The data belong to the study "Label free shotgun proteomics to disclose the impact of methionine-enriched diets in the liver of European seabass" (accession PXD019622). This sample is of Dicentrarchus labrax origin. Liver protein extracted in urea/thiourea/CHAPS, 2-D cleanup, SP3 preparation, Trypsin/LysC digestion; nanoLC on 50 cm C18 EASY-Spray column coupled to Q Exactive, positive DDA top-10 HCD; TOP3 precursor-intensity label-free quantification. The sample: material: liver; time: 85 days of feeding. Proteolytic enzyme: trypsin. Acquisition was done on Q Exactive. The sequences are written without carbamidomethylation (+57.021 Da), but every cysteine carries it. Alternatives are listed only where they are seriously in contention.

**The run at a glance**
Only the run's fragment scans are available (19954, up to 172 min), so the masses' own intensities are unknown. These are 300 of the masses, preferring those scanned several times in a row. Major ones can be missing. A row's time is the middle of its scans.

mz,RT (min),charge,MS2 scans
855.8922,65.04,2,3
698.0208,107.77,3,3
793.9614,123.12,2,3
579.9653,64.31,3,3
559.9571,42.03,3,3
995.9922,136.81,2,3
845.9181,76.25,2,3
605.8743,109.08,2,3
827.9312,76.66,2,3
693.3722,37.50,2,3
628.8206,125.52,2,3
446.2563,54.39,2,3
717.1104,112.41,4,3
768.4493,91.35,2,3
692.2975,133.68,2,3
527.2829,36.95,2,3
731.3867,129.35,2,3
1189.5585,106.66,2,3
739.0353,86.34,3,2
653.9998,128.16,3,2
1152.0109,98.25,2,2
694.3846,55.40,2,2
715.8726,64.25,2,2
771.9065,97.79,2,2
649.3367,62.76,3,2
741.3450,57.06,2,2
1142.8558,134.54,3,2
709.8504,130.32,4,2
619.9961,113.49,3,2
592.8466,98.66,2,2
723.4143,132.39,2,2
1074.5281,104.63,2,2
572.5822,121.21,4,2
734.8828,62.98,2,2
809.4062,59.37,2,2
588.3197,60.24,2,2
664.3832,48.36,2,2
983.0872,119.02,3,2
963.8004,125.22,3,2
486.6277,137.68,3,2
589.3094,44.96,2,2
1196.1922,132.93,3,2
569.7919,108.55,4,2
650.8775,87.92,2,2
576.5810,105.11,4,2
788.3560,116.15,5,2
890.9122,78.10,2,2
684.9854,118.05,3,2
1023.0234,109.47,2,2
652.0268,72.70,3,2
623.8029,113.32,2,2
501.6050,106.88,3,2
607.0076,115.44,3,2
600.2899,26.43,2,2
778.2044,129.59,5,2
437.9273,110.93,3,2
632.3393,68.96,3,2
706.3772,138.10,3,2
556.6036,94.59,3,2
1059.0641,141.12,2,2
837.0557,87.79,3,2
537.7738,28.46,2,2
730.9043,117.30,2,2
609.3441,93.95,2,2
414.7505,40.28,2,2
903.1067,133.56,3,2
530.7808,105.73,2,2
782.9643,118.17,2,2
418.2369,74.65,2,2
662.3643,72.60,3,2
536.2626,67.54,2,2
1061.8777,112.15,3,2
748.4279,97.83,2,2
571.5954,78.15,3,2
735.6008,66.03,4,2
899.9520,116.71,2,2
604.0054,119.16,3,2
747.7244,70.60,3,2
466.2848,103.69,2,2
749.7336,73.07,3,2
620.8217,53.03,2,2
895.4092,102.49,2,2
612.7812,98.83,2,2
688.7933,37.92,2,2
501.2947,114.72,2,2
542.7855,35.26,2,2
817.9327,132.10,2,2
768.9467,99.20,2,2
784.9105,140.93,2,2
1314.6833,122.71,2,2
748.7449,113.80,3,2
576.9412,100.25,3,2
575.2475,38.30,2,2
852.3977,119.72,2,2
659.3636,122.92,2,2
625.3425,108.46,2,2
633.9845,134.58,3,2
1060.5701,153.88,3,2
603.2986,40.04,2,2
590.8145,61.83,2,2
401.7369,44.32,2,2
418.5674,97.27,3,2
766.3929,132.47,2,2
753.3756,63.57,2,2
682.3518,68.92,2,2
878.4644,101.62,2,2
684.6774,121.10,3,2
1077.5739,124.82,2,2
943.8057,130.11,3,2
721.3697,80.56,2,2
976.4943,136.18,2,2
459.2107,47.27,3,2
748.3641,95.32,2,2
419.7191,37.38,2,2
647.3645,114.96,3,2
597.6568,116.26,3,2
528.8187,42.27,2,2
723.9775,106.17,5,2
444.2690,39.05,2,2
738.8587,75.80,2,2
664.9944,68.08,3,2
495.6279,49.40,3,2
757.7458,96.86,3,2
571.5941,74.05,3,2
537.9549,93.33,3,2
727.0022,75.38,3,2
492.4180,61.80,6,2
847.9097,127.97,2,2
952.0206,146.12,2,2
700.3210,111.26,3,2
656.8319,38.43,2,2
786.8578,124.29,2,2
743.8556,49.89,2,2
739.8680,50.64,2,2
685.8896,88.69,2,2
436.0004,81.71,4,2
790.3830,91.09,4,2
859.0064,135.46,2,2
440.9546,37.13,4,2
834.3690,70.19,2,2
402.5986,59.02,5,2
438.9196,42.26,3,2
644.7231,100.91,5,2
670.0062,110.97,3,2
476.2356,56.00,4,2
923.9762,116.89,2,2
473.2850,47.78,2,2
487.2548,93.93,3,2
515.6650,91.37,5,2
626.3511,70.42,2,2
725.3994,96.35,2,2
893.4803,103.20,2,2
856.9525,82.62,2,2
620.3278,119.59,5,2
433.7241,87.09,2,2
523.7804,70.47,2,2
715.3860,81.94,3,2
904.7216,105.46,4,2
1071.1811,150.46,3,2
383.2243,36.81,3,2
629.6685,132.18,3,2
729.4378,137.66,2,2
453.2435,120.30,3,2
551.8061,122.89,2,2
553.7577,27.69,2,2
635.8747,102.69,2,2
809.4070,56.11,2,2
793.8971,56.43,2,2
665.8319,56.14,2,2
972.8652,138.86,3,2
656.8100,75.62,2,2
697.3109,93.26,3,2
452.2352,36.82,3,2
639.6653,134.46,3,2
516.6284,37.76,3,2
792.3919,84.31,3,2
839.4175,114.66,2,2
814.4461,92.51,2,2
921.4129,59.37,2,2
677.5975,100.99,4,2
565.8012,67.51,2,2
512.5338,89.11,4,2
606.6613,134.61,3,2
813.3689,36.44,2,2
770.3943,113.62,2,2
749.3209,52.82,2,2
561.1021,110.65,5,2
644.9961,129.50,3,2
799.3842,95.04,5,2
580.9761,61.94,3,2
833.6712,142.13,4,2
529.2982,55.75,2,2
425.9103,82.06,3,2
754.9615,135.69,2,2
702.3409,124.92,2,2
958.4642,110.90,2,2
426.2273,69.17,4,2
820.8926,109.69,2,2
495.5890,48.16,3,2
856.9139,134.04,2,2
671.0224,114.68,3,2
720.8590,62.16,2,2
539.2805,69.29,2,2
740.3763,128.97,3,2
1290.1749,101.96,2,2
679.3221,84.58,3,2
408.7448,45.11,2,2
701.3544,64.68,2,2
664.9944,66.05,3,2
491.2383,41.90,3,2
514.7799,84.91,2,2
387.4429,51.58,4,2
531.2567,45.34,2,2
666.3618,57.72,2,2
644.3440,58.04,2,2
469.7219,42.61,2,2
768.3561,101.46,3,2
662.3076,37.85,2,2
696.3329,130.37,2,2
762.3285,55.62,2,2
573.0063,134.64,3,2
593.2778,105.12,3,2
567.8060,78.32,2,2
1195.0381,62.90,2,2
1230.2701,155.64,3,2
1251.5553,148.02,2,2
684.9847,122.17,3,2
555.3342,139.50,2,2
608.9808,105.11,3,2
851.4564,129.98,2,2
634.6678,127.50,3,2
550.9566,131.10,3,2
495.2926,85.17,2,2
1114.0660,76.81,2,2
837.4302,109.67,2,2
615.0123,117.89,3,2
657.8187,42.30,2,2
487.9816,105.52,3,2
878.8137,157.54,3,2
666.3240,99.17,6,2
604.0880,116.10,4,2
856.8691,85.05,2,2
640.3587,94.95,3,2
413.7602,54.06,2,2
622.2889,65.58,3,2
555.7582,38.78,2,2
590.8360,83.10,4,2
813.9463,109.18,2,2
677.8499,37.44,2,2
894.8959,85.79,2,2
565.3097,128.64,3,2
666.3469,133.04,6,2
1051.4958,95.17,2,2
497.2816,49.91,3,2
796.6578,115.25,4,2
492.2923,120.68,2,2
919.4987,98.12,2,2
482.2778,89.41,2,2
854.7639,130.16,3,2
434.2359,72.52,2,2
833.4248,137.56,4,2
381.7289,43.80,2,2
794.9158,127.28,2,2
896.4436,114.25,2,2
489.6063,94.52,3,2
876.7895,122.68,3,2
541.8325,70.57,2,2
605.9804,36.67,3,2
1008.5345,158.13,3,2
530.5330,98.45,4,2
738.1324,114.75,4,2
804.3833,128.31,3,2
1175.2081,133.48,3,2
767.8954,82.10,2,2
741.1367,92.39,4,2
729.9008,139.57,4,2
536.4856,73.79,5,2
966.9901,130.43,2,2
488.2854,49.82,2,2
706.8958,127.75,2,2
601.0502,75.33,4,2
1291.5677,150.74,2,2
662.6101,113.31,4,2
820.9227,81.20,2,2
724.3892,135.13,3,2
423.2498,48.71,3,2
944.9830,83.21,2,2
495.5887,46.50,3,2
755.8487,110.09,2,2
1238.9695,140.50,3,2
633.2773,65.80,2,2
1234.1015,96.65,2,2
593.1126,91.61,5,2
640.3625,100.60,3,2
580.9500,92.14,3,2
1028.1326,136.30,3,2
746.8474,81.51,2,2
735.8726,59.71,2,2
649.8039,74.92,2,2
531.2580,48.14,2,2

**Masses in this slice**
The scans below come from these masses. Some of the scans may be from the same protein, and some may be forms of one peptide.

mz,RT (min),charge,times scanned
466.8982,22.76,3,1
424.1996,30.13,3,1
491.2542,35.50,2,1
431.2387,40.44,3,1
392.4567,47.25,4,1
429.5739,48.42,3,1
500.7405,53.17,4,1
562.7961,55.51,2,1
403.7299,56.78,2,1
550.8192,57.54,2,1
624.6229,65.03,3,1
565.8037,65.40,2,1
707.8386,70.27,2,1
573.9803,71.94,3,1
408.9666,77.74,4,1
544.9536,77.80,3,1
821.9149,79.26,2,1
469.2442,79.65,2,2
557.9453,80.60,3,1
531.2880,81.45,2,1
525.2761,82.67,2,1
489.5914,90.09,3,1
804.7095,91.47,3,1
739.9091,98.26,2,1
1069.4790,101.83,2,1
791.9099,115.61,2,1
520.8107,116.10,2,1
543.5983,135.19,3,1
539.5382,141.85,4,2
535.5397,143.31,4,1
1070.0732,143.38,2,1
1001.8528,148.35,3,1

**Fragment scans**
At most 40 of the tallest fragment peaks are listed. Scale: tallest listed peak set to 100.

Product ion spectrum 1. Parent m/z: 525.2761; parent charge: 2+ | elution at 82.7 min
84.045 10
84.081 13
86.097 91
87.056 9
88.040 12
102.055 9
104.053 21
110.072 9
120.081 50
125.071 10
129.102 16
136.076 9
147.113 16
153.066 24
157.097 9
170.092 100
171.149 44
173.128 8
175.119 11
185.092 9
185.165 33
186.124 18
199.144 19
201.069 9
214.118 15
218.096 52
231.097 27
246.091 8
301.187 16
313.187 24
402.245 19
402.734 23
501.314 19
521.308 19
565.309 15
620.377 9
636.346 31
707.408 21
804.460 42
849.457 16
Best candidate: NMPSVGGFLK, probability 99%
Peak identities:
84.045 10 n/a
84.081 13 immonium K-17
86.097 91 immonium L/I
87.056 9 a1
88.040 12 n/a
102.055 9 n/a
104.053 21 immonium M
110.072 9 n/a
120.081 50 immonium F
125.071 10 n/a
129.102 16 y1-18
136.076 9 n/a
147.113 16 y1
153.066 24 n/a
157.097 9 n/a
170.092 100 n/a
171.149 44 n/a
173.128 8 n/a
175.119 11 n/a
185.092 9 n/a
185.165 33 n/a
186.124 18 n/a
199.144 19 n/a
201.069 9 n/a
214.118 15 internal-VGG
218.096 52 a2
231.097 27 n/a
246.091 8 b2
301.187 16 n/a
313.187 24 n/a
402.245 19 n/a
402.734 23 y8^2+
501.314 19 n/a
521.308 19 y5
565.309 15 n/a
620.377 9 y6
636.346 31 n/a
707.408 21 y7
804.460 42 y8
849.457 16 n/a
Probable co-eluting peptide: VVNVASVFGR, charge 2, m/z 524.30; its peaks: 175.119 -> y1, 199.144 -> b2, 313.187 -> b3, 565.309 -> y5, 636.346 -> y6, 849.457 -> y8

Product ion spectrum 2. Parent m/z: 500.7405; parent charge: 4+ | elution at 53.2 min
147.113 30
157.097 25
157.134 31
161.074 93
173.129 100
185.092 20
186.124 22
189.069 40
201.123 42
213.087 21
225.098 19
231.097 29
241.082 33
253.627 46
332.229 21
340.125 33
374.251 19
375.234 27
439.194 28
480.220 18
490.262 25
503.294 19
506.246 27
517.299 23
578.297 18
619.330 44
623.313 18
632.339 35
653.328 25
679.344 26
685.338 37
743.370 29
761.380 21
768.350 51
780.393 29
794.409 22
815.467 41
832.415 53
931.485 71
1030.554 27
Best candidate: GMEEAIDSHVVAEEEARK, probability 99%
Peak identities:
147.113 30 y1
157.097 25 n/a
157.134 31 n/a
161.074 93 a2
173.129 100 n/a
185.092 20 n/a
186.124 22 n/a
189.069 40 b2
201.123 42 n/a
213.087 21 n/a
225.098 19 n/a
231.097 29 n/a
241.082 33 n/a
253.627 46 n/a
332.229 21 n/a
340.125 33 internal-DSH
374.251 19 y3
375.234 27 n/a
439.194 28 internal-DSHV
480.220 18 n/a
490.262 25 n/a
503.294 19 y4
506.246 27 n/a
517.299 23 n/a
578.297 18 n/a
619.330 44 n/a
623.313 18 n/a
632.339 35 y5
653.328 25 n/a
679.344 26 n/a
685.338 37 y12^2+
743.370 29 y6-18
761.380 21 y6
768.350 51 n/a
780.393 29 n/a
794.409 22 n/a
815.467 41 n/a
832.415 53 y7
931.485 71 y8
1030.554 27 y9
Probable co-eluting peptide: HRPDLIDYDSLR, charge 3, m/z 500.59; its peaks: 375.234 -> y3, 490.262 -> y4, 506.246 -> b4, 619.330 -> b5, 653.328 -> y5, 768.350 -> y6

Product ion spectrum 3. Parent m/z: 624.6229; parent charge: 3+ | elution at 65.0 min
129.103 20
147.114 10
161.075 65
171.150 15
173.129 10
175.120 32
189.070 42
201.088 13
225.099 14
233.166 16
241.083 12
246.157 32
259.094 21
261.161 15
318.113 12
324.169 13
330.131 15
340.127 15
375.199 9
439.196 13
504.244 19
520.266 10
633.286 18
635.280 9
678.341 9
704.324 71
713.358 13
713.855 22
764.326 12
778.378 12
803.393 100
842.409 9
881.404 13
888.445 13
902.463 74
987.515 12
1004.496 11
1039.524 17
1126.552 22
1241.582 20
Compared with scan 2, the neutral mass is about 128.09 Da lighter. The peaks in common include scan 2's b2. Shifted by that mass: scan 2's y3 to 246.157 (y2 here), y4 to 375.199 (y3 here), y5 to 504.244 (y4 here), y6 to 633.286 (y5 here), y7 to 704.324 (y6 here).
Best candidate: GMEEAIDSHVVAEEEAR, probability 90%
Peak identities:
129.103 20 n/a
147.114 10 n/a
161.075 65 a2
171.150 15 n/a
173.129 10 n/a
175.120 32 y1
189.070 42 b2
201.088 13 internal-EA
225.099 14 internal-SH
233.166 16 n/a
241.083 12 internal-EE-18
246.157 32 y2
259.094 21 internal-EE
261.161 15 n/a
318.113 12 b3
324.169 13 internal-SHV
330.131 15 internal-EEA
340.127 15 internal-DSH
375.199 9 y3
439.196 13 internal-DSHV
504.244 19 y4
520.266 10 y9^2+
633.286 18 y5
635.280 9 n/a
678.341 9 n/a
704.324 71 y6
713.358 13 y13^2+
713.855 22 y13^2+ M+1
764.326 12 n/a
778.378 12 n/a
803.393 100 y7
842.409 9 n/a
881.404 13 n/a
888.445 13 n/a
902.463 74 y8
987.515 12 n/a
1004.496 11 n/a
1039.524 17 y9
1126.552 22 y10
1241.582 20 y11

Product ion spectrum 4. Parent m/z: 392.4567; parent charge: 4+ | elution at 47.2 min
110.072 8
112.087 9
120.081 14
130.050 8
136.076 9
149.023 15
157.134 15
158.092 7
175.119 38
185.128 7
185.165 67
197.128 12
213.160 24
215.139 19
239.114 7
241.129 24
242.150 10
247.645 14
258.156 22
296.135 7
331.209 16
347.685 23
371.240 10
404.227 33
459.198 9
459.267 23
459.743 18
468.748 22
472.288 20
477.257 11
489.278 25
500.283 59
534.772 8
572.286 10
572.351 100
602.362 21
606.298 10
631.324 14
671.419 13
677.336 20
Best candidate: TRLEMEIAEYRR, probability 99%
Peak identities:
110.072 8 n/a
112.087 9 immonium R-17
120.081 14 n/a
130.050 8 n/a
136.076 9 immonium Y
149.023 15 n/a
157.134 15 internal-IA-28
158.092 7 y1-17
175.119 38 y1
185.128 7 internal-IA
185.165 67 n/a
197.128 12 n/a
213.160 24 n/a
215.139 19 n/a
239.114 7 n/a
241.129 24 b2-17
242.150 10 n/a
247.645 14 y3^2+
258.156 22 b2
296.135 7 n/a
331.209 16 n/a
347.685 23 y5^2+
371.240 10 b3
404.227 33 y6^2+
459.198 9 n/a
459.267 23 n/a
459.743 18 y7-18^2+
468.748 22 y7^2+
472.288 20 a4
477.257 11 y3-17
489.278 25 n/a
500.283 59 b4
534.772 8 n/a
572.286 10 n/a
572.351 100 n/a
602.362 21 n/a
606.298 10 y4-17
631.324 14 b5
671.419 13 n/a
677.336 20 y5-17
Probable co-eluting peptide: THGYILSLNR, charge 3, m/z 391.88; its peaks: 239.114 -> b2, 296.135 -> b3, 459.198 -> b4, 489.278 -> y4, 572.286 -> b5, 602.362 -> y5

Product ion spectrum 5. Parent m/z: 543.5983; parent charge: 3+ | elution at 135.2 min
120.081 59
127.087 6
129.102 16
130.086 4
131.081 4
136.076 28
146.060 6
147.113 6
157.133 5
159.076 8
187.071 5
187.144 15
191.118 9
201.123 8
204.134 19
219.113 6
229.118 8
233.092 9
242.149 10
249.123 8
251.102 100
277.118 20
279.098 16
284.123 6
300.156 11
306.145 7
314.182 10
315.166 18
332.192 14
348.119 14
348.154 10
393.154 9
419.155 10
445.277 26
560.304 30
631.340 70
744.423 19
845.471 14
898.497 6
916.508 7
Best candidate: DYSAFEATIADLQGK, probability 99%
Peak identities:
120.081 59 immonium F
127.087 6 n/a
129.102 16 y1-18
130.086 4 y1-17
131.081 4 internal-SA-28
136.076 28 immonium Y
146.060 6 n/a
147.113 6 y1
157.133 5 n/a
159.076 8 internal-SA
187.071 5 internal-AD
187.144 15 n/a
191.118 9 internal-AF-28
201.123 8 internal-DL-28
204.134 19 y2
219.113 6 internal-AF
229.118 8 internal-DL
233.092 9 n/a
242.149 10 internal-LQ
249.123 8 internal-FE-28
251.102 100 a2
277.118 20 internal-FE
279.098 16 b2
284.123 6 n/a
300.156 11 internal-IAD
306.145 7 internal-SAF
314.182 10 y3-18
315.166 18 y3-17
332.192 14 y3
348.119 14 b3-18
348.154 10 internal-AFE
393.154 9 n/a
419.155 10 b4-18
445.277 26 y4
560.304 30 y5
631.340 70 y6
744.423 19 y7
845.471 14 y8
898.497 6 y9-18
916.508 7 y9

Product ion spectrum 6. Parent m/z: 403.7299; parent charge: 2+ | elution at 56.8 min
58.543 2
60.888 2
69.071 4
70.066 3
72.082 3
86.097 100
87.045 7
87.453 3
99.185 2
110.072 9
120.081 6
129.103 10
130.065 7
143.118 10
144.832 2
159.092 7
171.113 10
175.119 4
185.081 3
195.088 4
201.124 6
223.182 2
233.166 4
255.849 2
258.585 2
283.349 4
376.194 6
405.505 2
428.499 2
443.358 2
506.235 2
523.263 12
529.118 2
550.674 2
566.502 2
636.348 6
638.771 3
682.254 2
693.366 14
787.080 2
Best candidate: LGLSFNR, probability 45%; or AVLFSNR, probability 20%
The fragments do not clearly separate these candidates.
Peak identities, taking the likeliest candidate:
58.543 2 n/a
60.888 2 n/a
69.071 4 n/a
70.066 3 n/a
72.082 3 n/a
86.097 100 immonium L/I
87.045 7 n/a
87.453 3 n/a
99.185 2 n/a
110.072 9 n/a
120.081 6 immonium F
129.103 10 n/a
130.065 7 n/a
143.118 10 a2
144.832 2 n/a
159.092 7 n/a
171.113 10 b2
175.119 4 y1
185.081 3 n/a
195.088 4 n/a
201.124 6 internal-LS
223.182 2 n/a
233.166 4 n/a
255.849 2 n/a
258.585 2 n/a
283.349 4 n/a
376.194 6 n/a
405.505 2 n/a
428.499 2 n/a
443.358 2 n/a
506.235 2 y4-17
523.263 12 y4
529.118 2 n/a
550.674 2 n/a
566.502 2 n/a
636.348 6 y5
638.771 3 n/a
682.254 2 n/a
693.366 14 y6
787.080 2 n/a

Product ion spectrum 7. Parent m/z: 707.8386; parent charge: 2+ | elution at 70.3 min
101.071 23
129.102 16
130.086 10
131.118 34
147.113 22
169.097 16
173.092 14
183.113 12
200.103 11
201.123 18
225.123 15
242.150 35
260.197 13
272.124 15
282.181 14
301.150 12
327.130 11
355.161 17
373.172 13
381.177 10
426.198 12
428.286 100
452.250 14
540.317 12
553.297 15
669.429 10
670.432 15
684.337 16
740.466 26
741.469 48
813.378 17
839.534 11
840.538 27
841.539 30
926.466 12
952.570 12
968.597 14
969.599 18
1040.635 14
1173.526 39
Best candidate: IQSCLEMTGTFK, probability 99%
Peak identities:
101.071 23 immonium Q
129.102 16 y1-18
130.086 10 y1-17
131.118 34 n/a
147.113 22 y1
169.097 16 n/a
173.092 14 n/a
183.113 12 n/a
200.103 11 n/a
201.123 18 n/a
225.123 15 b2-17
242.150 35 b2
260.197 13 n/a
272.124 15 n/a
282.181 14 n/a
301.150 12 n/a
327.130 11 n/a
355.161 17 n/a
373.172 13 n/a
381.177 10 n/a
426.198 12 n/a
428.286 100 n/a
452.250 14 y4
540.317 12 n/a
553.297 15 y5
669.429 10 n/a
670.432 15 n/a
684.337 16 y6
740.466 26 n/a
741.469 48 n/a
813.378 17 y7
839.534 11 n/a
840.538 27 n/a
841.539 30 n/a
926.466 12 y8
952.570 12 n/a
968.597 14 n/a
969.599 18 n/a
1040.635 14 n/a
1173.526 39 y10

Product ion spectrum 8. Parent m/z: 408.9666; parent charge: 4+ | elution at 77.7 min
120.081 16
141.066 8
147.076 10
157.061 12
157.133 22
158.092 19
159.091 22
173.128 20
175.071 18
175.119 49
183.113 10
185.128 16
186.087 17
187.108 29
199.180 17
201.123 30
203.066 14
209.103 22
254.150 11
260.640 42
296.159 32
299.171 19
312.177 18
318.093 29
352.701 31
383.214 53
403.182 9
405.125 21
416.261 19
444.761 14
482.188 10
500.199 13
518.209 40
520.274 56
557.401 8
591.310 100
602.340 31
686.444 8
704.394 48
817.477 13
Best candidate: LSSDDLNALIAHAHR, probability 99%
Peak identities:
120.081 16 n/a
141.066 8 n/a
147.076 10 internal-SS-28
157.061 12 internal-SS-18
157.133 22 internal-AL-28
158.092 19 y1-17
159.091 22 n/a
173.128 20 a2
175.071 18 internal-SS
175.119 49 y1
183.113 10 b2-18
185.128 16 internal-AL
186.087 17 internal-NA
187.108 29 n/a
199.180 17 n/a
201.123 30 b2
203.066 14 internal-SD
209.103 22 internal-AH
254.150 11 n/a
260.640 42 y4^2+
296.159 32 y5^2+
299.171 19 internal-LNA
312.177 18 y2
318.093 29 internal-SDD
352.701 31 y6^2+
383.214 53 y3
403.182 9 b4
405.125 21 internal-SSDD
416.261 19 n/a
444.761 14 y8^2+
482.188 10 n/a
500.199 13 b5-18
518.209 40 b5
520.274 56 y4
557.401 8 n/a
591.310 100 y5
602.340 31 n/a
686.444 8 n/a
704.394 48 y6
817.477 13 y7

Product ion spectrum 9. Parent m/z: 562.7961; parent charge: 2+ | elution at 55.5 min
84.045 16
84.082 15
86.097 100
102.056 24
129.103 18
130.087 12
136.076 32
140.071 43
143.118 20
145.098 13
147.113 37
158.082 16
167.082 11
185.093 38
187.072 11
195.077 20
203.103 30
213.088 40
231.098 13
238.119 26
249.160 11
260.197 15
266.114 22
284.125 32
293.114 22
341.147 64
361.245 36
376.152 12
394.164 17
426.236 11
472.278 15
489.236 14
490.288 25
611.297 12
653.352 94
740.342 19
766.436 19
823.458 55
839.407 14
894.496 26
Best candidate: ETAGLYETLK, probability 99%
Peak identities:
84.045 16 immonium E-18
84.082 15 immonium K-17
86.097 100 immonium L/I
102.056 24 a1
129.103 18 y1-18
130.087 12 y1-17
136.076 32 immonium Y
140.071 43 n/a
143.118 20 n/a
145.098 13 n/a
147.113 37 y1
158.082 16 n/a
167.082 11 n/a
185.093 38 n/a
187.072 11 n/a
195.077 20 n/a
203.103 30 a2
213.088 40 b2-18
231.098 13 b2
238.119 26 n/a
249.160 11 n/a
260.197 15 y2
266.114 22 n/a
284.125 32 b3-18
293.114 22 internal-YE
341.147 64 b4-18
361.245 36 y3
376.152 12 internal-YET-18
394.164 17 internal-YET
426.236 11 n/a
472.278 15 y4-18
489.236 14 n/a
490.288 25 y4
611.297 12 n/a
653.352 94 y5
740.342 19 n/a
766.436 19 y6
823.458 55 y7
839.407 14 n/a
894.496 26 y8

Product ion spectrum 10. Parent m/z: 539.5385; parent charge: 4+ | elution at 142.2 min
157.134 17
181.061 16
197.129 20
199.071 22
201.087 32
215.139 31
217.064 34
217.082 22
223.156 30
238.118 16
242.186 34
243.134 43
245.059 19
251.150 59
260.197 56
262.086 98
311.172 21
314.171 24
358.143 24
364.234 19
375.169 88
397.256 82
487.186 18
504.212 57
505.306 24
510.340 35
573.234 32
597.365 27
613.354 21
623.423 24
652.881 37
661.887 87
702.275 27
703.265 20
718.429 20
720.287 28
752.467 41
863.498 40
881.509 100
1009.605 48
Best candidate: M(ox)NLESEIEALKEELIHLK, probability 99%
Peak identities:
157.134 17 n/a
181.061 16 n/a
197.129 20 n/a
199.071 22 internal-ES-18
201.087 32 internal-EA
215.139 31 internal-LE-28
217.064 34 n/a
217.082 22 internal-ES
223.156 30 internal-IH-28
238.118 16 n/a
242.186 34 y2-18
243.134 43 internal-LE
245.059 19 b2-17
251.150 59 internal-IH
260.197 56 y2
262.086 98 b2
311.172 21 b3-64
314.171 24 internal-IEA
358.143 24 b3-17
364.234 19 internal-LIH
375.169 88 b3
397.256 82 y3
487.186 18 b4-17
504.212 57 b4
505.306 24 y8^2+
510.340 35 y4
573.234 32 b5-18
597.365 27 y10^2+
613.354 21 n/a
623.423 24 y5
652.881 37 y11-18^2+
661.887 87 y11^2+
702.275 27 b6-18
703.265 20 b6-17
718.429 20 y12^2+
720.287 28 b6
752.467 41 y6
863.498 40 y7-18
881.509 100 y7
1009.605 48 y8

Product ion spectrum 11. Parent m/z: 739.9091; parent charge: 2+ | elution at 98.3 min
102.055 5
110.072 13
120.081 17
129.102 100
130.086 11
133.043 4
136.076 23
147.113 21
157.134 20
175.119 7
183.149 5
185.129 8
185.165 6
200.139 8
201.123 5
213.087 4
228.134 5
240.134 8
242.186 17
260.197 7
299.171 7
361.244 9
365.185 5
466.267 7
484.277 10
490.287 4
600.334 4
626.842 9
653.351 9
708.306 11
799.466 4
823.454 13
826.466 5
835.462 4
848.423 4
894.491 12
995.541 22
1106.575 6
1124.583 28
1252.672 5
Against scan 9, this peptide measures about 354.23 Da heavier. Recurring here: that scan's y1, y2, y3, y4, y5, y7 and y8.
Best candidate: (ac)-ALKETAGLYETLK, probability 99%
Peak identities:
102.055 5 immonium E
110.072 13 n/a
120.081 17 n/a
129.102 100 y1-18
130.086 11 y1-17
133.043 4 n/a
136.076 23 immonium Y
147.113 21 y1
157.134 20 n/a
175.119 7 n/a
183.149 5 n/a
185.129 8 n/a
185.165 6 n/a
200.139 8 n/a
201.123 5 n/a
213.087 4 n/a
228.134 5 n/a
240.134 8 n/a
242.186 17 y2-18
260.197 7 y2
299.171 7 n/a
361.244 9 y3
365.185 5 n/a
466.267 7 b4-18
484.277 10 b4
490.287 4 y4
600.334 4 n/a
626.842 9 y11^2+
653.351 9 y5
708.306 11 n/a
799.466 4 n/a
823.454 13 y7
826.466 5 b8
835.462 4 n/a
848.423 4 n/a
894.491 12 y8
995.541 22 y9
1106.575 6 y10-18
1124.583 28 y10
1252.672 5 y11

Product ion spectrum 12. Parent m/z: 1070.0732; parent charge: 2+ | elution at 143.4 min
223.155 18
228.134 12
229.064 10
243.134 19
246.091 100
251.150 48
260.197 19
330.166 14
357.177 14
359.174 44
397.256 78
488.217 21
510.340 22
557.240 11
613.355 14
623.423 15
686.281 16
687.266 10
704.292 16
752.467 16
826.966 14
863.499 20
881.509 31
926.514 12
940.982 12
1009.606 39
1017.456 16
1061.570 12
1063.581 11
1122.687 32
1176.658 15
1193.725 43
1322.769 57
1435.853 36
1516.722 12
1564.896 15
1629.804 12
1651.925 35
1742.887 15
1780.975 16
Against scan 10, the neutral mass is about 15.99 Da lighter. Recurring here: that scan's y2, y3, y4, y5, y6, y7 and y8. Moved by the same mass: scan 10's b2 to 246.091, b3 to 359.174, b4 to 488.217, b6 to 704.292.
Best candidate: MNLESEIEALKEELIHLK, probability 99%
Peak identities:
223.155 18 internal-IH-28
228.134 12 internal-NL
229.064 10 b2-17
243.134 19 internal-LE
246.091 100 b2
251.150 48 internal-IH
260.197 19 y2
330.166 14 internal-LES
357.177 14 internal-NLE
359.174 44 b3
397.256 78 y3
488.217 21 b4
510.340 22 y4
557.240 11 b5-18
613.355 14 n/a
623.423 15 y5
686.281 16 b6-18
687.266 10 b6-17
704.292 16 b6
752.467 16 y6
826.966 14 n/a
863.499 20 y7-18
881.509 31 y7
926.514 12 n/a
940.982 12 n/a
1009.606 39 y8
1017.456 16 b9
1061.570 12 n/a
1063.581 11 n/a
1122.687 32 y9
1176.658 15 n/a
1193.725 43 y10
1322.769 57 y11
1435.853 36 y12
1516.722 12 b13
1564.896 15 y13
1629.804 12 b14
1651.925 35 y14
1742.887 15 b15
1780.975 16 y15

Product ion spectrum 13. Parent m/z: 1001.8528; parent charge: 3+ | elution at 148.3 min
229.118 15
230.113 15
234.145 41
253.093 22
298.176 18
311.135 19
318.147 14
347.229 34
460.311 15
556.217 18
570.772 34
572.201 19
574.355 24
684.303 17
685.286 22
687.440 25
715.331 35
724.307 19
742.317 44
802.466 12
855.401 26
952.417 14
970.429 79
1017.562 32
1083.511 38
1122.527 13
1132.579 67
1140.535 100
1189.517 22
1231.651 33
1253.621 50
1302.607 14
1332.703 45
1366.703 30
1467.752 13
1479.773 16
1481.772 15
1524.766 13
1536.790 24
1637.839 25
Best candidate: HDATMSVLDIGLLTGFTVDTNDLNLLSK, probability 99%
Peak identities:
229.118 15 internal-LD
230.113 15 n/a
234.145 41 y2
253.093 22 b2
298.176 18 n/a
311.135 19 n/a
318.147 14 internal-MSV
347.229 34 y3
460.311 15 y4
556.217 18 b5
570.772 34 b11^2+
572.201 19 n/a
574.355 24 y5
684.303 17 n/a
685.286 22 n/a
687.440 25 y6
715.331 35 n/a
724.307 19 b7-18
742.317 44 b7
802.466 12 y7
855.401 26 b8
952.417 14 b9-18
970.429 79 b9
1017.562 32 y9
1083.511 38 b10
1122.527 13 b11-18
1132.579 67 y10
1140.535 100 b11
1189.517 22 n/a
1231.651 33 y11
1253.621 50 b12
1302.607 14 n/a
1332.703 45 y12
1366.703 30 b13
1467.752 13 b14
1479.773 16 y13
1481.772 15 n/a
1524.766 13 b15
1536.790 24 y14
1637.839 25 y15

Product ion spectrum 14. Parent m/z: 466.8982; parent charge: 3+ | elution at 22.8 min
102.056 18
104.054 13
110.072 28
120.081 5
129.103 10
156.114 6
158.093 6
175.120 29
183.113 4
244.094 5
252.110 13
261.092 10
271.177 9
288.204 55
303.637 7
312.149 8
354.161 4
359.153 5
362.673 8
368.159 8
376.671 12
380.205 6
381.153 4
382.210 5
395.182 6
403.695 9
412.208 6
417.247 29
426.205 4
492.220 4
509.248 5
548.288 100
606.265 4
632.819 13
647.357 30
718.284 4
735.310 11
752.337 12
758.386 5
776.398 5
Best candidate: KNHENEVMELR, probability 99%
Peak identities:
102.056 18 immonium E
104.054 13 immonium M
110.072 28 immonium H
120.081 5 n/a
129.103 10 n/a
156.114 6 n/a
158.093 6 y1-17
175.120 29 y1
183.113 4 n/a
244.094 5 internal-EN
252.110 13 internal-NH
261.092 10 internal-ME
271.177 9 y2-17
288.204 55 y2
303.637 7 b5-17^2+
312.149 8 b5^2+
354.161 4 n/a
359.153 5 n/a
362.673 8 n/a
368.159 8 b6-17^2+
376.671 12 b6^2+
380.205 6 b3
381.153 4 internal-NHE
382.210 5 n/a
395.182 6 n/a
403.695 9 n/a
412.208 6 n/a
417.247 29 y3
426.205 4 b7^2+
492.220 4 b4-17
509.248 5 b4
548.288 100 y4
606.265 4 b5-17
632.819 13 n/a
647.357 30 y5
718.284 4 n/a
735.310 11 b6-17
752.337 12 b6
758.386 5 y6-18
776.398 5 y6

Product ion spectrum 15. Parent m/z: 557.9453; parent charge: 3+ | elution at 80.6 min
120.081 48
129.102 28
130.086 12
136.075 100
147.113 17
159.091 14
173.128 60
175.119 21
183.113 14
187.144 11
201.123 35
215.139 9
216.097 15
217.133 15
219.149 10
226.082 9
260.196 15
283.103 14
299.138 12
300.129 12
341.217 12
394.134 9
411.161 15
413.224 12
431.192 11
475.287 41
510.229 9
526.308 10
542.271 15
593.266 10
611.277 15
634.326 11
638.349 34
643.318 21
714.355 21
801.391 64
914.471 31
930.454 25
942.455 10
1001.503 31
Best candidate: ENGQVTIEYYSQLK, probability 90%
Peak identities:
120.081 48 n/a
129.102 28 y1-18
130.086 12 y1-17
136.075 100 immonium Y
147.113 17 y1
159.091 14 n/a
173.128 60 n/a
175.119 21 n/a
183.113 14 n/a
187.144 11 n/a
201.123 35 n/a
215.139 9 n/a
216.097 15 a2
217.133 15 n/a
219.149 10 n/a
226.082 9 b2-18
260.196 15 y2
283.103 14 b3-18
299.138 12 n/a
300.129 12 internal-NGQ
341.217 12 n/a
394.134 9 n/a
411.161 15 b4-18
413.224 12 n/a
431.192 11 n/a
475.287 41 y4
510.229 9 b5-18
526.308 10 n/a
542.271 15 n/a
593.266 10 n/a
611.277 15 b6-18
634.326 11 n/a
638.349 34 y5
643.318 21 n/a
714.355 21 n/a
801.391 64 n/a
914.471 31 n/a
930.454 25 y7
942.455 10 n/a
1001.503 31 n/a

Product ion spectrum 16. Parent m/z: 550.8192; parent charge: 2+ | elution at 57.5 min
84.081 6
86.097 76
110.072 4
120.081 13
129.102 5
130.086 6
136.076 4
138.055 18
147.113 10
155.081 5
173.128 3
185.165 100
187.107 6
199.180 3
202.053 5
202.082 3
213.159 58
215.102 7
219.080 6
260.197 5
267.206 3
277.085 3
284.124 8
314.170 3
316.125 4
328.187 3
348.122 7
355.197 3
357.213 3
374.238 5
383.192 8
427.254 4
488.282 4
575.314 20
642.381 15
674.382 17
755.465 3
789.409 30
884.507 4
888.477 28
Best candidate: VLVDVSNNLK, probability 99%
Peak identities:
84.081 6 immonium K-17
86.097 76 immonium L/I
110.072 4 n/a
120.081 13 n/a
129.102 5 y1-18
130.086 6 y1-17
136.076 4 n/a
138.055 18 n/a
147.113 10 y1
155.081 5 n/a
173.128 3 n/a
185.165 100 a2
187.107 6 internal-VS
199.180 3 n/a
202.053 5 n/a
202.082 3 internal-SN
213.159 58 b2
215.102 7 internal-VD
219.080 6 n/a
260.197 5 y2
267.206 3 n/a
277.085 3 n/a
284.124 8 n/a
314.170 3 internal-VDV
316.125 4 internal-SNN
328.187 3 internal-LVD
348.122 7 n/a
355.197 3 n/a
357.213 3 y3-17
374.238 5 y3
383.192 8 n/a
427.254 4 b4
488.282 4 y4
575.314 20 y5
642.381 15 n/a
674.382 17 y6
755.465 3 n/a
789.409 30 y7
884.507 4 n/a
888.477 28 y8
Probable co-eluting peptide: AM(ox)ELPADVIK, charge 2, m/z 551.79; its peaks: 219.080 -> b2, 348.122 -> b3, 642.381 -> y6, 755.465 -> y7, 884.507 -> y8

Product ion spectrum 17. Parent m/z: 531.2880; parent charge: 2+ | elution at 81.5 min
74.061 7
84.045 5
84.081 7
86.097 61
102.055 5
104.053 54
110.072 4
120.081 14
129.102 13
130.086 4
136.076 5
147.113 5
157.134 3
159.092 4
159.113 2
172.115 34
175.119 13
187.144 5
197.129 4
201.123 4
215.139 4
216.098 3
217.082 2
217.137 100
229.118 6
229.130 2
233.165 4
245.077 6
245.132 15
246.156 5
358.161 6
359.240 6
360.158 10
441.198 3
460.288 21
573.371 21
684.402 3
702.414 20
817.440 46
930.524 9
Best candidate: MLDELTLAR, probability 99%
Peak identities:
74.061 7 immonium T
84.045 5 immonium E-18
84.081 7 n/a
86.097 61 immonium L/I
102.055 5 immonium E
104.053 54 immonium M
110.072 4 n/a
120.081 14 n/a
129.102 13 n/a
130.086 4 n/a
136.076 5 n/a
147.113 5 n/a
157.134 3 n/a
159.092 4 n/a
159.113 2 n/a
172.115 34 n/a
175.119 13 y1
187.144 5 internal-LT-28
197.129 4 internal-LT-18
201.123 4 internal-LD-28
215.139 4 internal-LT
216.098 3 n/a
217.082 2 internal-DE-28
217.137 100 a2
229.118 6 internal-LD
229.130 2 y2-17
233.165 4 n/a
245.077 6 internal-DE
245.132 15 b2
246.156 5 y2
358.161 6 internal-LDE
359.240 6 y3
360.158 10 b3
441.198 3 n/a
460.288 21 y4
573.371 21 y5
684.402 3 y6-18
702.414 20 y6
817.440 46 y7
930.524 9 y8

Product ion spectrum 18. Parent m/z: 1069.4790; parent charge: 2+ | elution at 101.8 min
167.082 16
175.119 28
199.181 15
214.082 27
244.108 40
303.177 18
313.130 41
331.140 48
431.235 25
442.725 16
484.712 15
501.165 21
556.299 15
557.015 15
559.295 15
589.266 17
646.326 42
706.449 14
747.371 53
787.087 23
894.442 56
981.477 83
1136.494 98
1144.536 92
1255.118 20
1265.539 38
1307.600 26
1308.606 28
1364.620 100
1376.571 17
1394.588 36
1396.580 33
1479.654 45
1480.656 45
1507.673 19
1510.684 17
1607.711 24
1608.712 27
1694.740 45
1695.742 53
Best candidate: GWSLSQDGYYSFTSQQQR, probability 99%
Peak identities:
167.082 16 n/a
175.119 28 y1
199.181 15 n/a
214.082 27 n/a
244.108 40 b2
303.177 18 y2
313.130 41 b3-18
331.140 48 b3
431.235 25 y3
442.725 16 n/a
484.712 15 n/a
501.165 21 n/a
556.299 15 n/a
557.015 15 n/a
559.295 15 y4
589.266 17 n/a
646.326 42 y5
706.449 14 n/a
747.371 53 y6
787.087 23 n/a
894.442 56 y7
981.477 83 y8
1136.494 98 n/a
1144.536 92 y9
1255.118 20 n/a
1265.539 38 n/a
1307.600 26 y10
1308.606 28 y10 M+1
1364.620 100 y11
1376.571 17 n/a
1394.588 36 n/a
1396.580 33 n/a
1479.654 45 y12
1480.656 45 y12 M+1
1507.673 19 n/a
1510.684 17 n/a
1607.711 24 y13
1608.712 27 y13 M+1
1694.740 45 y14
1695.742 53 y14 M+1

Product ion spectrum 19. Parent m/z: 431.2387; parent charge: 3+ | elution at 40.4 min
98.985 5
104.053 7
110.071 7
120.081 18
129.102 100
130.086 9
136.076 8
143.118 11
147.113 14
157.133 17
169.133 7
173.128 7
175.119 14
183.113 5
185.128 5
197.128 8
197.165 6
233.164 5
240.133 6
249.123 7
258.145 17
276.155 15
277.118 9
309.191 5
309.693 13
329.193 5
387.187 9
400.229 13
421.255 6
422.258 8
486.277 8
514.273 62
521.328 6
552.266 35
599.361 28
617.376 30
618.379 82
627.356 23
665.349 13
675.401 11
Best candidate: RATANIIFEEK, probability 99%
Peak identities:
98.985 5 n/a
104.053 7 n/a
110.071 7 n/a
120.081 18 immonium F
129.102 100 y1-18
130.086 9 y1-17
136.076 8 n/a
143.118 11 n/a
147.113 14 y1
157.133 17 n/a
169.133 7 n/a
173.128 7 n/a
175.119 14 n/a
183.113 5 n/a
185.128 5 n/a
197.128 8 n/a
197.165 6 n/a
233.164 5 n/a
240.133 6 n/a
249.123 7 n/a
258.145 17 y2-18
276.155 15 y2
277.118 9 n/a
309.191 5 n/a
309.693 13 n/a
329.193 5 b3
387.187 9 y3-18
400.229 13 b4
421.255 6 n/a
422.258 8 n/a
486.277 8 a5
514.273 62 b5
521.328 6 n/a
552.266 35 y4
599.361 28 a6
617.376 30 n/a
618.379 82 n/a
627.356 23 b6
665.349 13 y5
675.401 11 n/a

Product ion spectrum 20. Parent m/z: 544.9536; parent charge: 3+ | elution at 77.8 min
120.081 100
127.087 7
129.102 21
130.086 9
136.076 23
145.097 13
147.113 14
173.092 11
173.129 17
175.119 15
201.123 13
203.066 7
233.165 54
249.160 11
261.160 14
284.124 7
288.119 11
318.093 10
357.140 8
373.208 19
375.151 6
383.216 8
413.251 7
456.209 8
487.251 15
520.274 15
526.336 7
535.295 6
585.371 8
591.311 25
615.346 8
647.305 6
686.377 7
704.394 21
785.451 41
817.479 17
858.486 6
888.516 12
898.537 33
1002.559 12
The same neutral mass as scan 8, at another charge and at about the same time. The peaks in common include scan 8's b2, y1, y3, y4, y5, y6 and y7.
Best candidate: LSSDDLNALIAHAHR, probability 99%
Peak identities:
120.081 100 n/a
127.087 7 n/a
129.102 21 n/a
130.086 9 n/a
136.076 23 n/a
145.097 13 n/a
147.113 14 n/a
173.092 11 n/a
173.129 17 a2
175.119 15 y1
201.123 13 b2
203.066 7 n/a
233.165 54 n/a
249.160 11 n/a
261.160 14 n/a
284.124 7 n/a
288.119 11 n/a
318.093 10 internal-SDD
357.140 8 n/a
373.208 19 n/a
375.151 6 n/a
383.216 8 y3
413.251 7 n/a
456.209 8 n/a
487.251 15 n/a
520.274 15 y4
526.336 7 n/a
535.295 6 n/a
585.371 8 n/a
591.311 25 y5
615.346 8 n/a
647.305 6 n/a
686.377 7 n/a
704.394 21 y6
785.451 41 n/a
817.479 17 y7
858.486 6 n/a
888.516 12 y8
898.537 33 n/a
1002.559 12 y9

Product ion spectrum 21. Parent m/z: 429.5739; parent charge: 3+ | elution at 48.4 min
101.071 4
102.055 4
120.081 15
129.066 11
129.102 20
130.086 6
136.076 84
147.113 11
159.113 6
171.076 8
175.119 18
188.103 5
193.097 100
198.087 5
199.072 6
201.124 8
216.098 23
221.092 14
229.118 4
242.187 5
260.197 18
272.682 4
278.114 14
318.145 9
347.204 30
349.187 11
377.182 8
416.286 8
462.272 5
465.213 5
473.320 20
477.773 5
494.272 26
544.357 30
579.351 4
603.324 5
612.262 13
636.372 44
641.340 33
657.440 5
Best candidate: QSVEADIAGLKR, probability 90%
Peak identities:
101.071 4 a1
102.055 4 immonium E
120.081 15 n/a
129.066 11 n/a
129.102 20 n/a
130.086 6 n/a
136.076 84 n/a
147.113 11 n/a
159.113 6 n/a
171.076 8 n/a
175.119 18 y1
188.103 5 a2
193.097 100 n/a
198.087 5 b2-18
199.072 6 b2-17
201.124 8 n/a
216.098 23 b2
221.092 14 n/a
229.118 4 n/a
242.187 5 n/a
260.197 18 n/a
272.682 4 y5^2+
278.114 14 n/a
318.145 9 n/a
347.204 30 n/a
349.187 11 n/a
377.182 8 n/a
416.286 8 n/a
462.272 5 n/a
465.213 5 n/a
473.320 20 y4
477.773 5 y9-18^2+
494.272 26 n/a
544.357 30 y5
579.351 4 n/a
603.324 5 n/a
612.262 13 b6-18
636.372 44 n/a
641.340 33 n/a
657.440 5 y6

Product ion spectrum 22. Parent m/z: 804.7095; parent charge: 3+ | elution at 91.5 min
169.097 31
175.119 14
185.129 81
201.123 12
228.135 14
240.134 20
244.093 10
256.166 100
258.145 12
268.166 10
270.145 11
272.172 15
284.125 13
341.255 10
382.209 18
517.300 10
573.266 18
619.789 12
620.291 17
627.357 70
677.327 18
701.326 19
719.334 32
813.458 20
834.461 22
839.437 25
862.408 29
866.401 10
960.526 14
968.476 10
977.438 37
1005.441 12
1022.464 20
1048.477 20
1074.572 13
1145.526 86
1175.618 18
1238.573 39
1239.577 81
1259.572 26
Best candidate: no reliable match

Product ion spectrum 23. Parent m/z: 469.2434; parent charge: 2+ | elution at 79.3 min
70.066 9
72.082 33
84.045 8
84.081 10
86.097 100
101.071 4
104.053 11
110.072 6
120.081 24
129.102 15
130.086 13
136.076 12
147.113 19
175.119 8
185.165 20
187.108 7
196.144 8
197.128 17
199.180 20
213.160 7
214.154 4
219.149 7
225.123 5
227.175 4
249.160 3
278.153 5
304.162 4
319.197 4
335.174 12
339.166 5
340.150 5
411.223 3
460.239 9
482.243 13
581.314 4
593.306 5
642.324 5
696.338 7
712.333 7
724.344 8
Best candidate: QLDVFGMK, probability 99%
Peak identities:
70.066 9 n/a
72.082 33 immonium V
84.045 8 immonium Q-17
84.081 10 immonium K-17
86.097 100 immonium L/I
101.071 4 a1
104.053 11 immonium M
110.072 6 n/a
120.081 24 immonium F
129.102 15 y1-18
130.086 13 y1-17
136.076 12 n/a
147.113 19 y1
175.119 8 n/a
185.165 20 n/a
187.108 7 n/a
196.144 8 n/a
197.128 17 n/a
199.180 20 n/a
213.160 7 n/a
214.154 4 a2
219.149 7 n/a
225.123 5 b2-17
227.175 4 n/a
249.160 3 n/a
278.153 5 y2
304.162 4 n/a
319.197 4 n/a
335.174 12 y3
339.166 5 b3-18
340.150 5 b3-17
411.223 3 n/a
460.239 9 precursor-18^2+
482.243 13 y4
581.314 4 y5
593.306 5 n/a
642.324 5 b6-18
696.338 7 y6
712.333 7 n/a
724.344 8 n/a

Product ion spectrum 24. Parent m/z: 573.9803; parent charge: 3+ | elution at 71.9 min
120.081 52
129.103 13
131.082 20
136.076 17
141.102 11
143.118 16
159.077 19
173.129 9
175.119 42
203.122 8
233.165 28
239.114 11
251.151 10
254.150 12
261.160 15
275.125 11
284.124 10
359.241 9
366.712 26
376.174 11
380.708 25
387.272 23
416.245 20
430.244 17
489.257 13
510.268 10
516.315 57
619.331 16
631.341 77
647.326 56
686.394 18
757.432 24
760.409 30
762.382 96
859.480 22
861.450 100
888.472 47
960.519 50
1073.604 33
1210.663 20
Best candidate: ASLTHHLVVMDELVR, probability 99%
Peak identities:
120.081 52 n/a
129.103 13 n/a
131.082 20 a2
136.076 17 n/a
141.102 11 n/a
143.118 16 n/a
159.077 19 b2
173.129 9 n/a
175.119 42 y1
203.122 8 n/a
233.165 28 n/a
239.114 11 internal-TH
251.151 10 internal-HL
254.150 12 b3-18
261.160 15 n/a
275.125 11 internal-HH
284.124 10 n/a
359.241 9 n/a
366.712 26 n/a
376.174 11 internal-THH
380.708 25 b7^2+
387.272 23 y3
416.245 20 n/a
430.244 17 b8^2+
489.257 13 internal-LTHH
510.268 10 b5
516.315 57 y4
619.331 16 a6
631.341 77 y5
647.326 56 b6
686.394 18 n/a
757.432 24 n/a
760.409 30 b7
762.382 96 y6
859.480 22 b8
861.450 100 y7
888.472 47 n/a
960.519 50 y8
1073.604 33 y9
1210.663 20 y10

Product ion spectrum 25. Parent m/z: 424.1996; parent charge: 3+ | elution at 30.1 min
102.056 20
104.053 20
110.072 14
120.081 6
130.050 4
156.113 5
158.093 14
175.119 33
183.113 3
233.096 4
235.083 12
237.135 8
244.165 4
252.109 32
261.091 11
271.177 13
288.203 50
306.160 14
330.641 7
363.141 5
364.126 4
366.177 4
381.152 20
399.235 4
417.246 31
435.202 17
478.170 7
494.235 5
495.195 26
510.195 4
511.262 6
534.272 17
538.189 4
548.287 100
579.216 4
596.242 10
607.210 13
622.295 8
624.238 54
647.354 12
Relative to scan 14, this peptide measures about 128.10 Da lighter. The peaks in common include that scan's y1, y2, y3, y4 and y5. Moved by the same mass: scan 14's b3 to 252.109 (b2 here), b4 to 381.152 (b3 here), b6 to 624.238 (b5 here).
Best candidate: NHENEVMELR, probability 99%
Peak identities:
102.056 20 immonium E
104.053 20 immonium M
110.072 14 immonium H
120.081 6 n/a
130.050 4 n/a
156.113 5 n/a
158.093 14 y1-17
175.119 33 y1
183.113 3 n/a
233.096 4 internal-ME-28
235.083 12 b2-17
237.135 8 n/a
244.165 4 n/a
252.109 32 b2
261.091 11 internal-ME
271.177 13 y2-17
288.203 50 y2
306.160 14 n/a
330.641 7 n/a
363.141 5 b3-18
364.126 4 b3-17
366.177 4 n/a
381.152 20 b3
399.235 4 y3-18
417.246 31 y3
435.202 17 n/a
478.170 7 b4-17
494.235 5 n/a
495.195 26 b4
510.195 4 internal-HENE
511.262 6 n/a
534.272 17 n/a
538.189 4 n/a
548.287 100 y4
579.216 4 n/a
596.242 10 a5
607.210 13 b5-17
622.295 8 n/a
624.238 54 b5
647.354 12 y5

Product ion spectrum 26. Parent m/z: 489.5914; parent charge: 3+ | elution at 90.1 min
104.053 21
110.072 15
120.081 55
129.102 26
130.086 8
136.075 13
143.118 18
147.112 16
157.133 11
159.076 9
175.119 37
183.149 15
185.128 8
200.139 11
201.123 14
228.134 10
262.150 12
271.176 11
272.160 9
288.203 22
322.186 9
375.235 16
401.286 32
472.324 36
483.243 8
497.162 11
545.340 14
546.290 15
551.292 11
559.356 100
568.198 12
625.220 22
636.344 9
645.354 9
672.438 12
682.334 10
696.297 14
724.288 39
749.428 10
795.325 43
Best candidate: DDEHAGVALSALIR, probability 99%
Peak identities:
104.053 21 n/a
110.072 15 immonium H
120.081 55 n/a
129.102 26 n/a
130.086 8 n/a
136.075 13 n/a
143.118 18 n/a
147.112 16 n/a
157.133 11 internal-AL-28
159.076 9 internal-SA
175.119 37 y1
183.149 15 n/a
185.128 8 internal-AL
200.139 11 n/a
201.123 14 internal-LS
228.134 10 internal-AGV
262.150 12 n/a
271.176 11 y2-17
272.160 9 internal-ALS
288.203 22 y2
322.186 9 n/a
375.235 16 n/a
401.286 32 y3
472.324 36 y4
483.243 8 n/a
497.162 11 b4
545.340 14 n/a
546.290 15 n/a
551.292 11 n/a
559.356 100 y5
568.198 12 b5
625.220 22 b6
636.344 9 n/a
645.354 9 n/a
672.438 12 y6
682.334 10 n/a
696.297 14 a7
724.288 39 b7
749.428 10 n/a
795.325 43 b8

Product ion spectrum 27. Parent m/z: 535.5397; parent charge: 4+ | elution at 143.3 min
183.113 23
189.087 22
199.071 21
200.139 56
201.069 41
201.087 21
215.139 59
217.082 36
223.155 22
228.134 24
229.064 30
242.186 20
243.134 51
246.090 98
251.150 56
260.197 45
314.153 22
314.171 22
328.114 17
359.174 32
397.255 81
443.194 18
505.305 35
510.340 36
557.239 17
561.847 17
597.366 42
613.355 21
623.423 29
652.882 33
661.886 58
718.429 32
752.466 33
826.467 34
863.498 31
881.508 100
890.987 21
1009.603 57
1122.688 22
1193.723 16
The same neutral mass as scan 12, at another charge and at about the same time. The peaks in common include that scan's y3, y4, y5, y6, y7, y8, y9 and y10.
Best candidate: MNLESEIEALKEELIHLK, probability 99%
Peak identities:
183.113 23 n/a
189.087 22 internal-ES-28
199.071 21 internal-ES-18
200.139 56 internal-NL-28
201.069 41 n/a
201.087 21 internal-EA
215.139 59 internal-LE-28
217.082 36 internal-ES
223.155 22 internal-IH-28
228.134 24 internal-NL
229.064 30 b2-17
242.186 20 y2-18
243.134 51 internal-LE
246.090 98 b2
251.150 56 internal-IH
260.197 45 y2
314.153 22 n/a
314.171 22 internal-IEA
328.114 17 n/a
359.174 32 b3
397.255 81 y3
443.194 18 n/a
505.305 35 y8^2+
510.340 36 y4
557.239 17 b5-18
561.847 17 y9^2+
597.366 42 y10^2+
613.355 21 n/a
623.423 29 y5
652.882 33 y11-18^2+
661.886 58 y11^2+
718.429 32 y12^2+
752.466 33 y6
826.467 34 y14^2+
863.498 31 y7-18
881.508 100 y7
890.987 21 y15^2+
1009.603 57 y8
1122.688 22 y9
1193.723 16 y10

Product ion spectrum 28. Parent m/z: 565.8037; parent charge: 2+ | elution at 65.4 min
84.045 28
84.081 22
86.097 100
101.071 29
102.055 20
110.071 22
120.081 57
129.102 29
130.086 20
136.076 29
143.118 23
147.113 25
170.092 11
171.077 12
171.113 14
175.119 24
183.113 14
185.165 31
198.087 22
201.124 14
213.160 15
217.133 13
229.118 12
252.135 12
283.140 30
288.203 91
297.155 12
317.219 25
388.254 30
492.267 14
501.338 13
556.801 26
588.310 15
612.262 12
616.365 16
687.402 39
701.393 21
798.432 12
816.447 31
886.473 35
Compared with scan 21, this peptide measures about 156.11 Da lighter. Moved by the same mass: that scan's y4 to 317.219 (y3 here), y5 to 388.254 (y4 here), y6 to 501.338 (y5 here).
Best candidate: QSVEADIAGLK, probability 99%
Peak identities:
84.045 28 immonium E-18
84.081 22 immonium K-17
86.097 100 immonium L/I
101.071 29 a1
102.055 20 immonium E
110.071 22 n/a
120.081 57 n/a
129.102 29 y1-18
130.086 20 y1-17
136.076 29 n/a
143.118 23 internal-GL-28
147.113 25 y1
170.092 11 n/a
171.077 12 n/a
171.113 14 internal-GL
175.119 24 n/a
183.113 14 n/a
185.165 31 n/a
198.087 22 b2-18
201.124 14 internal-VE-28
213.160 15 n/a
217.133 13 n/a
229.118 12 internal-VE
252.135 12 n/a
283.140 30 n/a
288.203 91 n/a
297.155 12 b3-18
317.219 25 y3
388.254 30 y4
492.267 14 n/a
501.338 13 y5
556.801 26 precursor-18^2+
588.310 15 n/a
612.262 12 b6-18
616.365 16 y6
687.402 39 y7
701.393 21 n/a
798.432 12 y8-18
816.447 31 y8
886.473 35 n/a

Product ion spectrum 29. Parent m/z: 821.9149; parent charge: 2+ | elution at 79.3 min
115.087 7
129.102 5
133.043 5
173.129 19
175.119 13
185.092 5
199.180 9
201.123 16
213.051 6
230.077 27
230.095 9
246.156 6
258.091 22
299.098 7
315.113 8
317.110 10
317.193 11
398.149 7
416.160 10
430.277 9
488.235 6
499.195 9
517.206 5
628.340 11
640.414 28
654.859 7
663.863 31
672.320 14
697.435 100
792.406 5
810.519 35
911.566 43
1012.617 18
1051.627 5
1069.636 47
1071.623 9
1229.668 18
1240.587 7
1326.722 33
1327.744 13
Best candidate: NDSPCGTTIGPILAAR, probability 99%
Peak identities:
115.087 7 n/a
129.102 5 n/a
133.043 5 immonium C(cam)
173.129 19 n/a
175.119 13 y1
185.092 5 internal-SP
199.180 9 n/a
201.123 16 n/a
213.051 6 b2-17
230.077 27 b2
230.095 9 internal-PC-28
246.156 6 y2
258.091 22 internal-PC
299.098 7 b3-18
315.113 8 internal-PCG
317.110 10 b3
317.193 11 y3
398.149 7 n/a
416.160 10 internal-PCGT
430.277 9 y4
488.235 6 n/a
499.195 9 n/a
517.206 5 internal-PCGTT
628.340 11 n/a
640.414 28 y6
654.859 7 y13-18^2+
663.863 31 y13^2+
672.320 14 n/a
697.435 100 y7
792.406 5 n/a
810.519 35 y8
911.566 43 y9
1012.617 18 y10
1051.627 5 y11-18
1069.636 47 y11
1071.623 9 n/a
1229.668 18 y12
1240.587 7 n/a
1326.722 33 y13
1327.744 13 n/a

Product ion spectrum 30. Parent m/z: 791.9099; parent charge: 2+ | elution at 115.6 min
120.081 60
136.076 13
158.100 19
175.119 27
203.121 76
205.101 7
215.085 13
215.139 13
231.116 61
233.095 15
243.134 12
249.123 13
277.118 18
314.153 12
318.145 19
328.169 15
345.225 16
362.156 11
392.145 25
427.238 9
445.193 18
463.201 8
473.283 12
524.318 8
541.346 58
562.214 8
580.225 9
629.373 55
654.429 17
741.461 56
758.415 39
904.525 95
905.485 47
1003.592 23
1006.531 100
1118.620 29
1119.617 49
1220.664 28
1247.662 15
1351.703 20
Best candidate: STFEDVYSLPVGIR, probability 99%
Peak identities:
120.081 60 immonium F
136.076 13 immonium Y
158.100 19 n/a
175.119 27 y1
203.121 76 n/a
205.101 7 n/a
215.085 13 n/a
215.139 13 n/a
231.116 61 n/a
233.095 15 n/a
243.134 12 n/a
249.123 13 n/a
277.118 18 n/a
314.153 12 n/a
318.145 19 b3-18
328.169 15 n/a
345.225 16 y3
362.156 11 n/a
392.145 25 internal-FED
427.238 9 n/a
445.193 18 n/a
463.201 8 n/a
473.283 12 n/a
524.318 8 y5-17
541.346 58 y5
562.214 8 b5-18
580.225 9 b5
629.373 55 n/a
654.429 17 y6
741.461 56 y7
758.415 39 n/a
904.525 95 y8
905.485 47 n/a
1003.592 23 y9
1006.531 100 n/a
1118.620 29 y10
1119.617 49 n/a
1220.664 28 n/a
1247.662 15 y11
1351.703 20 n/a

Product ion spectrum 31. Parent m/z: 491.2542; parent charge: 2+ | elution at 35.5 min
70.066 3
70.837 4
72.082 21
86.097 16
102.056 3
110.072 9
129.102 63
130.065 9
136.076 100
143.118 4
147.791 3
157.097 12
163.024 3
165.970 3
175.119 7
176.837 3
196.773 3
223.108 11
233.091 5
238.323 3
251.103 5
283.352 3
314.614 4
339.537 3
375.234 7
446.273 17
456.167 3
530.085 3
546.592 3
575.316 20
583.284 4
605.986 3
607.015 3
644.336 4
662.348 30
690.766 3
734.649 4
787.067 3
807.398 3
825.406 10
Best candidate: GVYSEASLR, probability 99%
Peak identities:
70.066 3 n/a
70.837 4 n/a
72.082 21 immonium V
86.097 16 immonium L/I
102.056 3 immonium E
110.072 9 n/a
129.102 63 a2
130.065 9 n/a
136.076 100 immonium Y
143.118 4 n/a
147.791 3 n/a
157.097 12 b2
163.024 3 n/a
165.970 3 n/a
175.119 7 y1
176.837 3 n/a
196.773 3 n/a
223.108 11 internal-YS-28
233.091 5 internal-YS-18
238.323 3 n/a
251.103 5 internal-YS
283.352 3 n/a
314.614 4 n/a
339.537 3 n/a
375.234 7 y3
446.273 17 y4
456.167 3 n/a
530.085 3 n/a
546.592 3 n/a
575.316 20 y5
583.284 4 n/a
605.986 3 n/a
607.015 3 n/a
644.336 4 y6-18
662.348 30 y6
690.766 3 n/a
734.649 4 n/a
787.067 3 n/a
807.398 3 n/a
825.406 10 y7

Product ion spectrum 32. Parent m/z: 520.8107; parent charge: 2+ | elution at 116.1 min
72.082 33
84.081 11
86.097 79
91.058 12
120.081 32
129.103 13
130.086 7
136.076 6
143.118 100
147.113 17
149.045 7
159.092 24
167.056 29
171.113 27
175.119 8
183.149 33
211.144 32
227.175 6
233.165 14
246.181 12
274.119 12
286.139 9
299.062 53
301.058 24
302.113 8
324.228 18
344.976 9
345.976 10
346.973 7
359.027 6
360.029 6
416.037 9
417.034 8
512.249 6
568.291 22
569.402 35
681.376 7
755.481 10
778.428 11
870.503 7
Best candidate: GLDWPLIVK, probability 99%
Peak identities:
72.082 33 immonium V
84.081 11 immonium K-17
86.097 79 immonium L/I
91.058 12 n/a
120.081 32 n/a
129.103 13 y1-18
130.086 7 y1-17
136.076 6 n/a
143.118 100 a2
147.113 17 y1
149.045 7 n/a
159.092 24 immonium W
167.056 29 n/a
171.113 27 b2
175.119 8 n/a
183.149 33 internal-PL-28
211.144 32 internal-PL
227.175 6 internal-LI
233.165 14 n/a
246.181 12 y2
274.119 12 internal-DW-28
286.139 9 b3
299.062 53 n/a
301.058 24 n/a
302.113 8 internal-DW
324.228 18 internal-PLI
344.976 9 n/a
345.976 10 n/a
346.973 7 n/a
359.027 6 n/a
360.029 6 n/a
416.037 9 n/a
417.034 8 n/a
512.249 6 internal-LDWP
568.291 22 n/a
569.402 35 y5
681.376 7 n/a
755.481 10 y6
778.428 11 n/a
870.503 7 y7

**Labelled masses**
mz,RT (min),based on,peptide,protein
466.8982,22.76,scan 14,KNHENEVMELR,"Keratin 18a, tandem duplicate 1 (A0A8P4KAR8) (or a close relative)"
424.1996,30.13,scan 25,NHENEVMELR,"Keratin 18a, tandem duplicate 1 (A0A8P4KAR8) (or a close relative)"
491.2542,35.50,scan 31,GVYSEASLR,immt
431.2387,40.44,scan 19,RATANIIFEEK,reep5
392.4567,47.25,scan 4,TRLEMEIAEYRR,krt15 (or a close relative)
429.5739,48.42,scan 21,QSVEADIAGLKR,krt15 (or a close relative)
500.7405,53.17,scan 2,GMEEAIDSHVVAEEEARK,immt
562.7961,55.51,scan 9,ETAGLYETLK,psmd8
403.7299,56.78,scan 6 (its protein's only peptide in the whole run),LGLSFNR (only a guess),"PNPLA domain-containing protein (A0A8P4JWA9), if the peptide is right (rests on one peptide)"
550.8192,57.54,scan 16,VLVDVSNNLK,STEAP family member 4 (A0A8C4EMN5)
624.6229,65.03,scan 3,GMEEAIDSHVVAEEEAR,immt
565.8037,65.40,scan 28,QSVEADIAGLK,krt15 (or a close relative)
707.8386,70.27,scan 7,IQSCLEMTGTFK,long-chain-fatty-acid--CoA ligase (A0A8C4EJM4)
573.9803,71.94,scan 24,ASLTHHLVVMDELVR,Beta-glucuronidase (A0A8C4ESW4)
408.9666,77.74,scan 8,LSSDDLNALIAHAHR,immt
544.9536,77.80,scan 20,LSSDDLNALIAHAHR,immt
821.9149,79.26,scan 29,NDSPCGTTIGPILAAR,dnpep
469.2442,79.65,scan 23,QLDVFGMK,Glucuronokinase with putative uridyl pyrophosphorylase (A0A8C4DY47)
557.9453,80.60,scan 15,ENGQVTIEYYSQLK,"Aldehyde dehydrogenase 9 family, member A1a, tandem duplicate 2 (A0A8P4JYZ5)"
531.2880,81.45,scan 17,MLDELTLAR,krt15 (or a close relative)
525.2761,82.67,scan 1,NMPSVGGFLK,mao
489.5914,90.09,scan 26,DDEHAGVALSALIR,xrcc5
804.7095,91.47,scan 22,unassigned,-
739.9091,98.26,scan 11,(ac)-ALKETAGLYETLK,psmd8
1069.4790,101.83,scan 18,GWSLSQDGYYSFTSQQQR,psmd8
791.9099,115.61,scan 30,STFEDVYSLPVGIR,Beta-glucuronidase (A0A8C4ESW4)
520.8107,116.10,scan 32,GLDWPLIVK,Beta-glucuronidase (A0A8C4ESW4)
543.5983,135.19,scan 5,DYSAFEATIADLQGK,krt15 (or a close relative)
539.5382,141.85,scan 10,M(ox)NLESEIEALKEELIHLK,"Keratin 18a, tandem duplicate 1 (A0A8P4KAR8) (or a close relative)"
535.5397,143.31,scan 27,MNLESEIEALKEELIHLK,"Keratin 18a, tandem duplicate 1 (A0A8P4KAR8) (or a close relative)"
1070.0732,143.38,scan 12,MNLESEIEALKEELIHLK,"Keratin 18a, tandem duplicate 1 (A0A8P4KAR8) (or a close relative)"
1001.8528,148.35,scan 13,HDATMSVLDIGLLTGFTVDTNDLNLLSK,NTR domain-containing protein (A0A8C4F0G1)

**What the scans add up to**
- Scans 2, 3, 8, 20 and 31: 4 peptides of MICOS complex subunit MIC60 (immt, A0A8C4DWH4). These scans cover residues 408-422, 560-577 and 636-644 of its 768 residues.
- Scans 4, 5, 17, 21 and 28: 5 peptides of Keratin 15 (krt15, A0A8C4IKQ3). These scans cover residues 152-166, 203-223 and 397-408 of its 445 residues.
- Scans 9, 11 and 18: 3 peptides of 26S proteasome non-ATPase regulatory subunit 8 (psmd8, A0A8P4KF34). These scans cover residues 2-14 and 222-239 of its 265 residues.
- Scans 10, 12, 14, 25 and 27: 3 peptides of Keratin 18a, tandem duplicate 1 (LOC127377292, A0A8P4KAR8). These scans cover residues 203-231 of its 433 residues.
- Scans 24, 30 and 32: 3 peptides of Beta-glucuronidase (LOC127364020, A0A8C4ESW4). These scans cover residues 324-337, 370-378 and 431-445 of its 656 residues.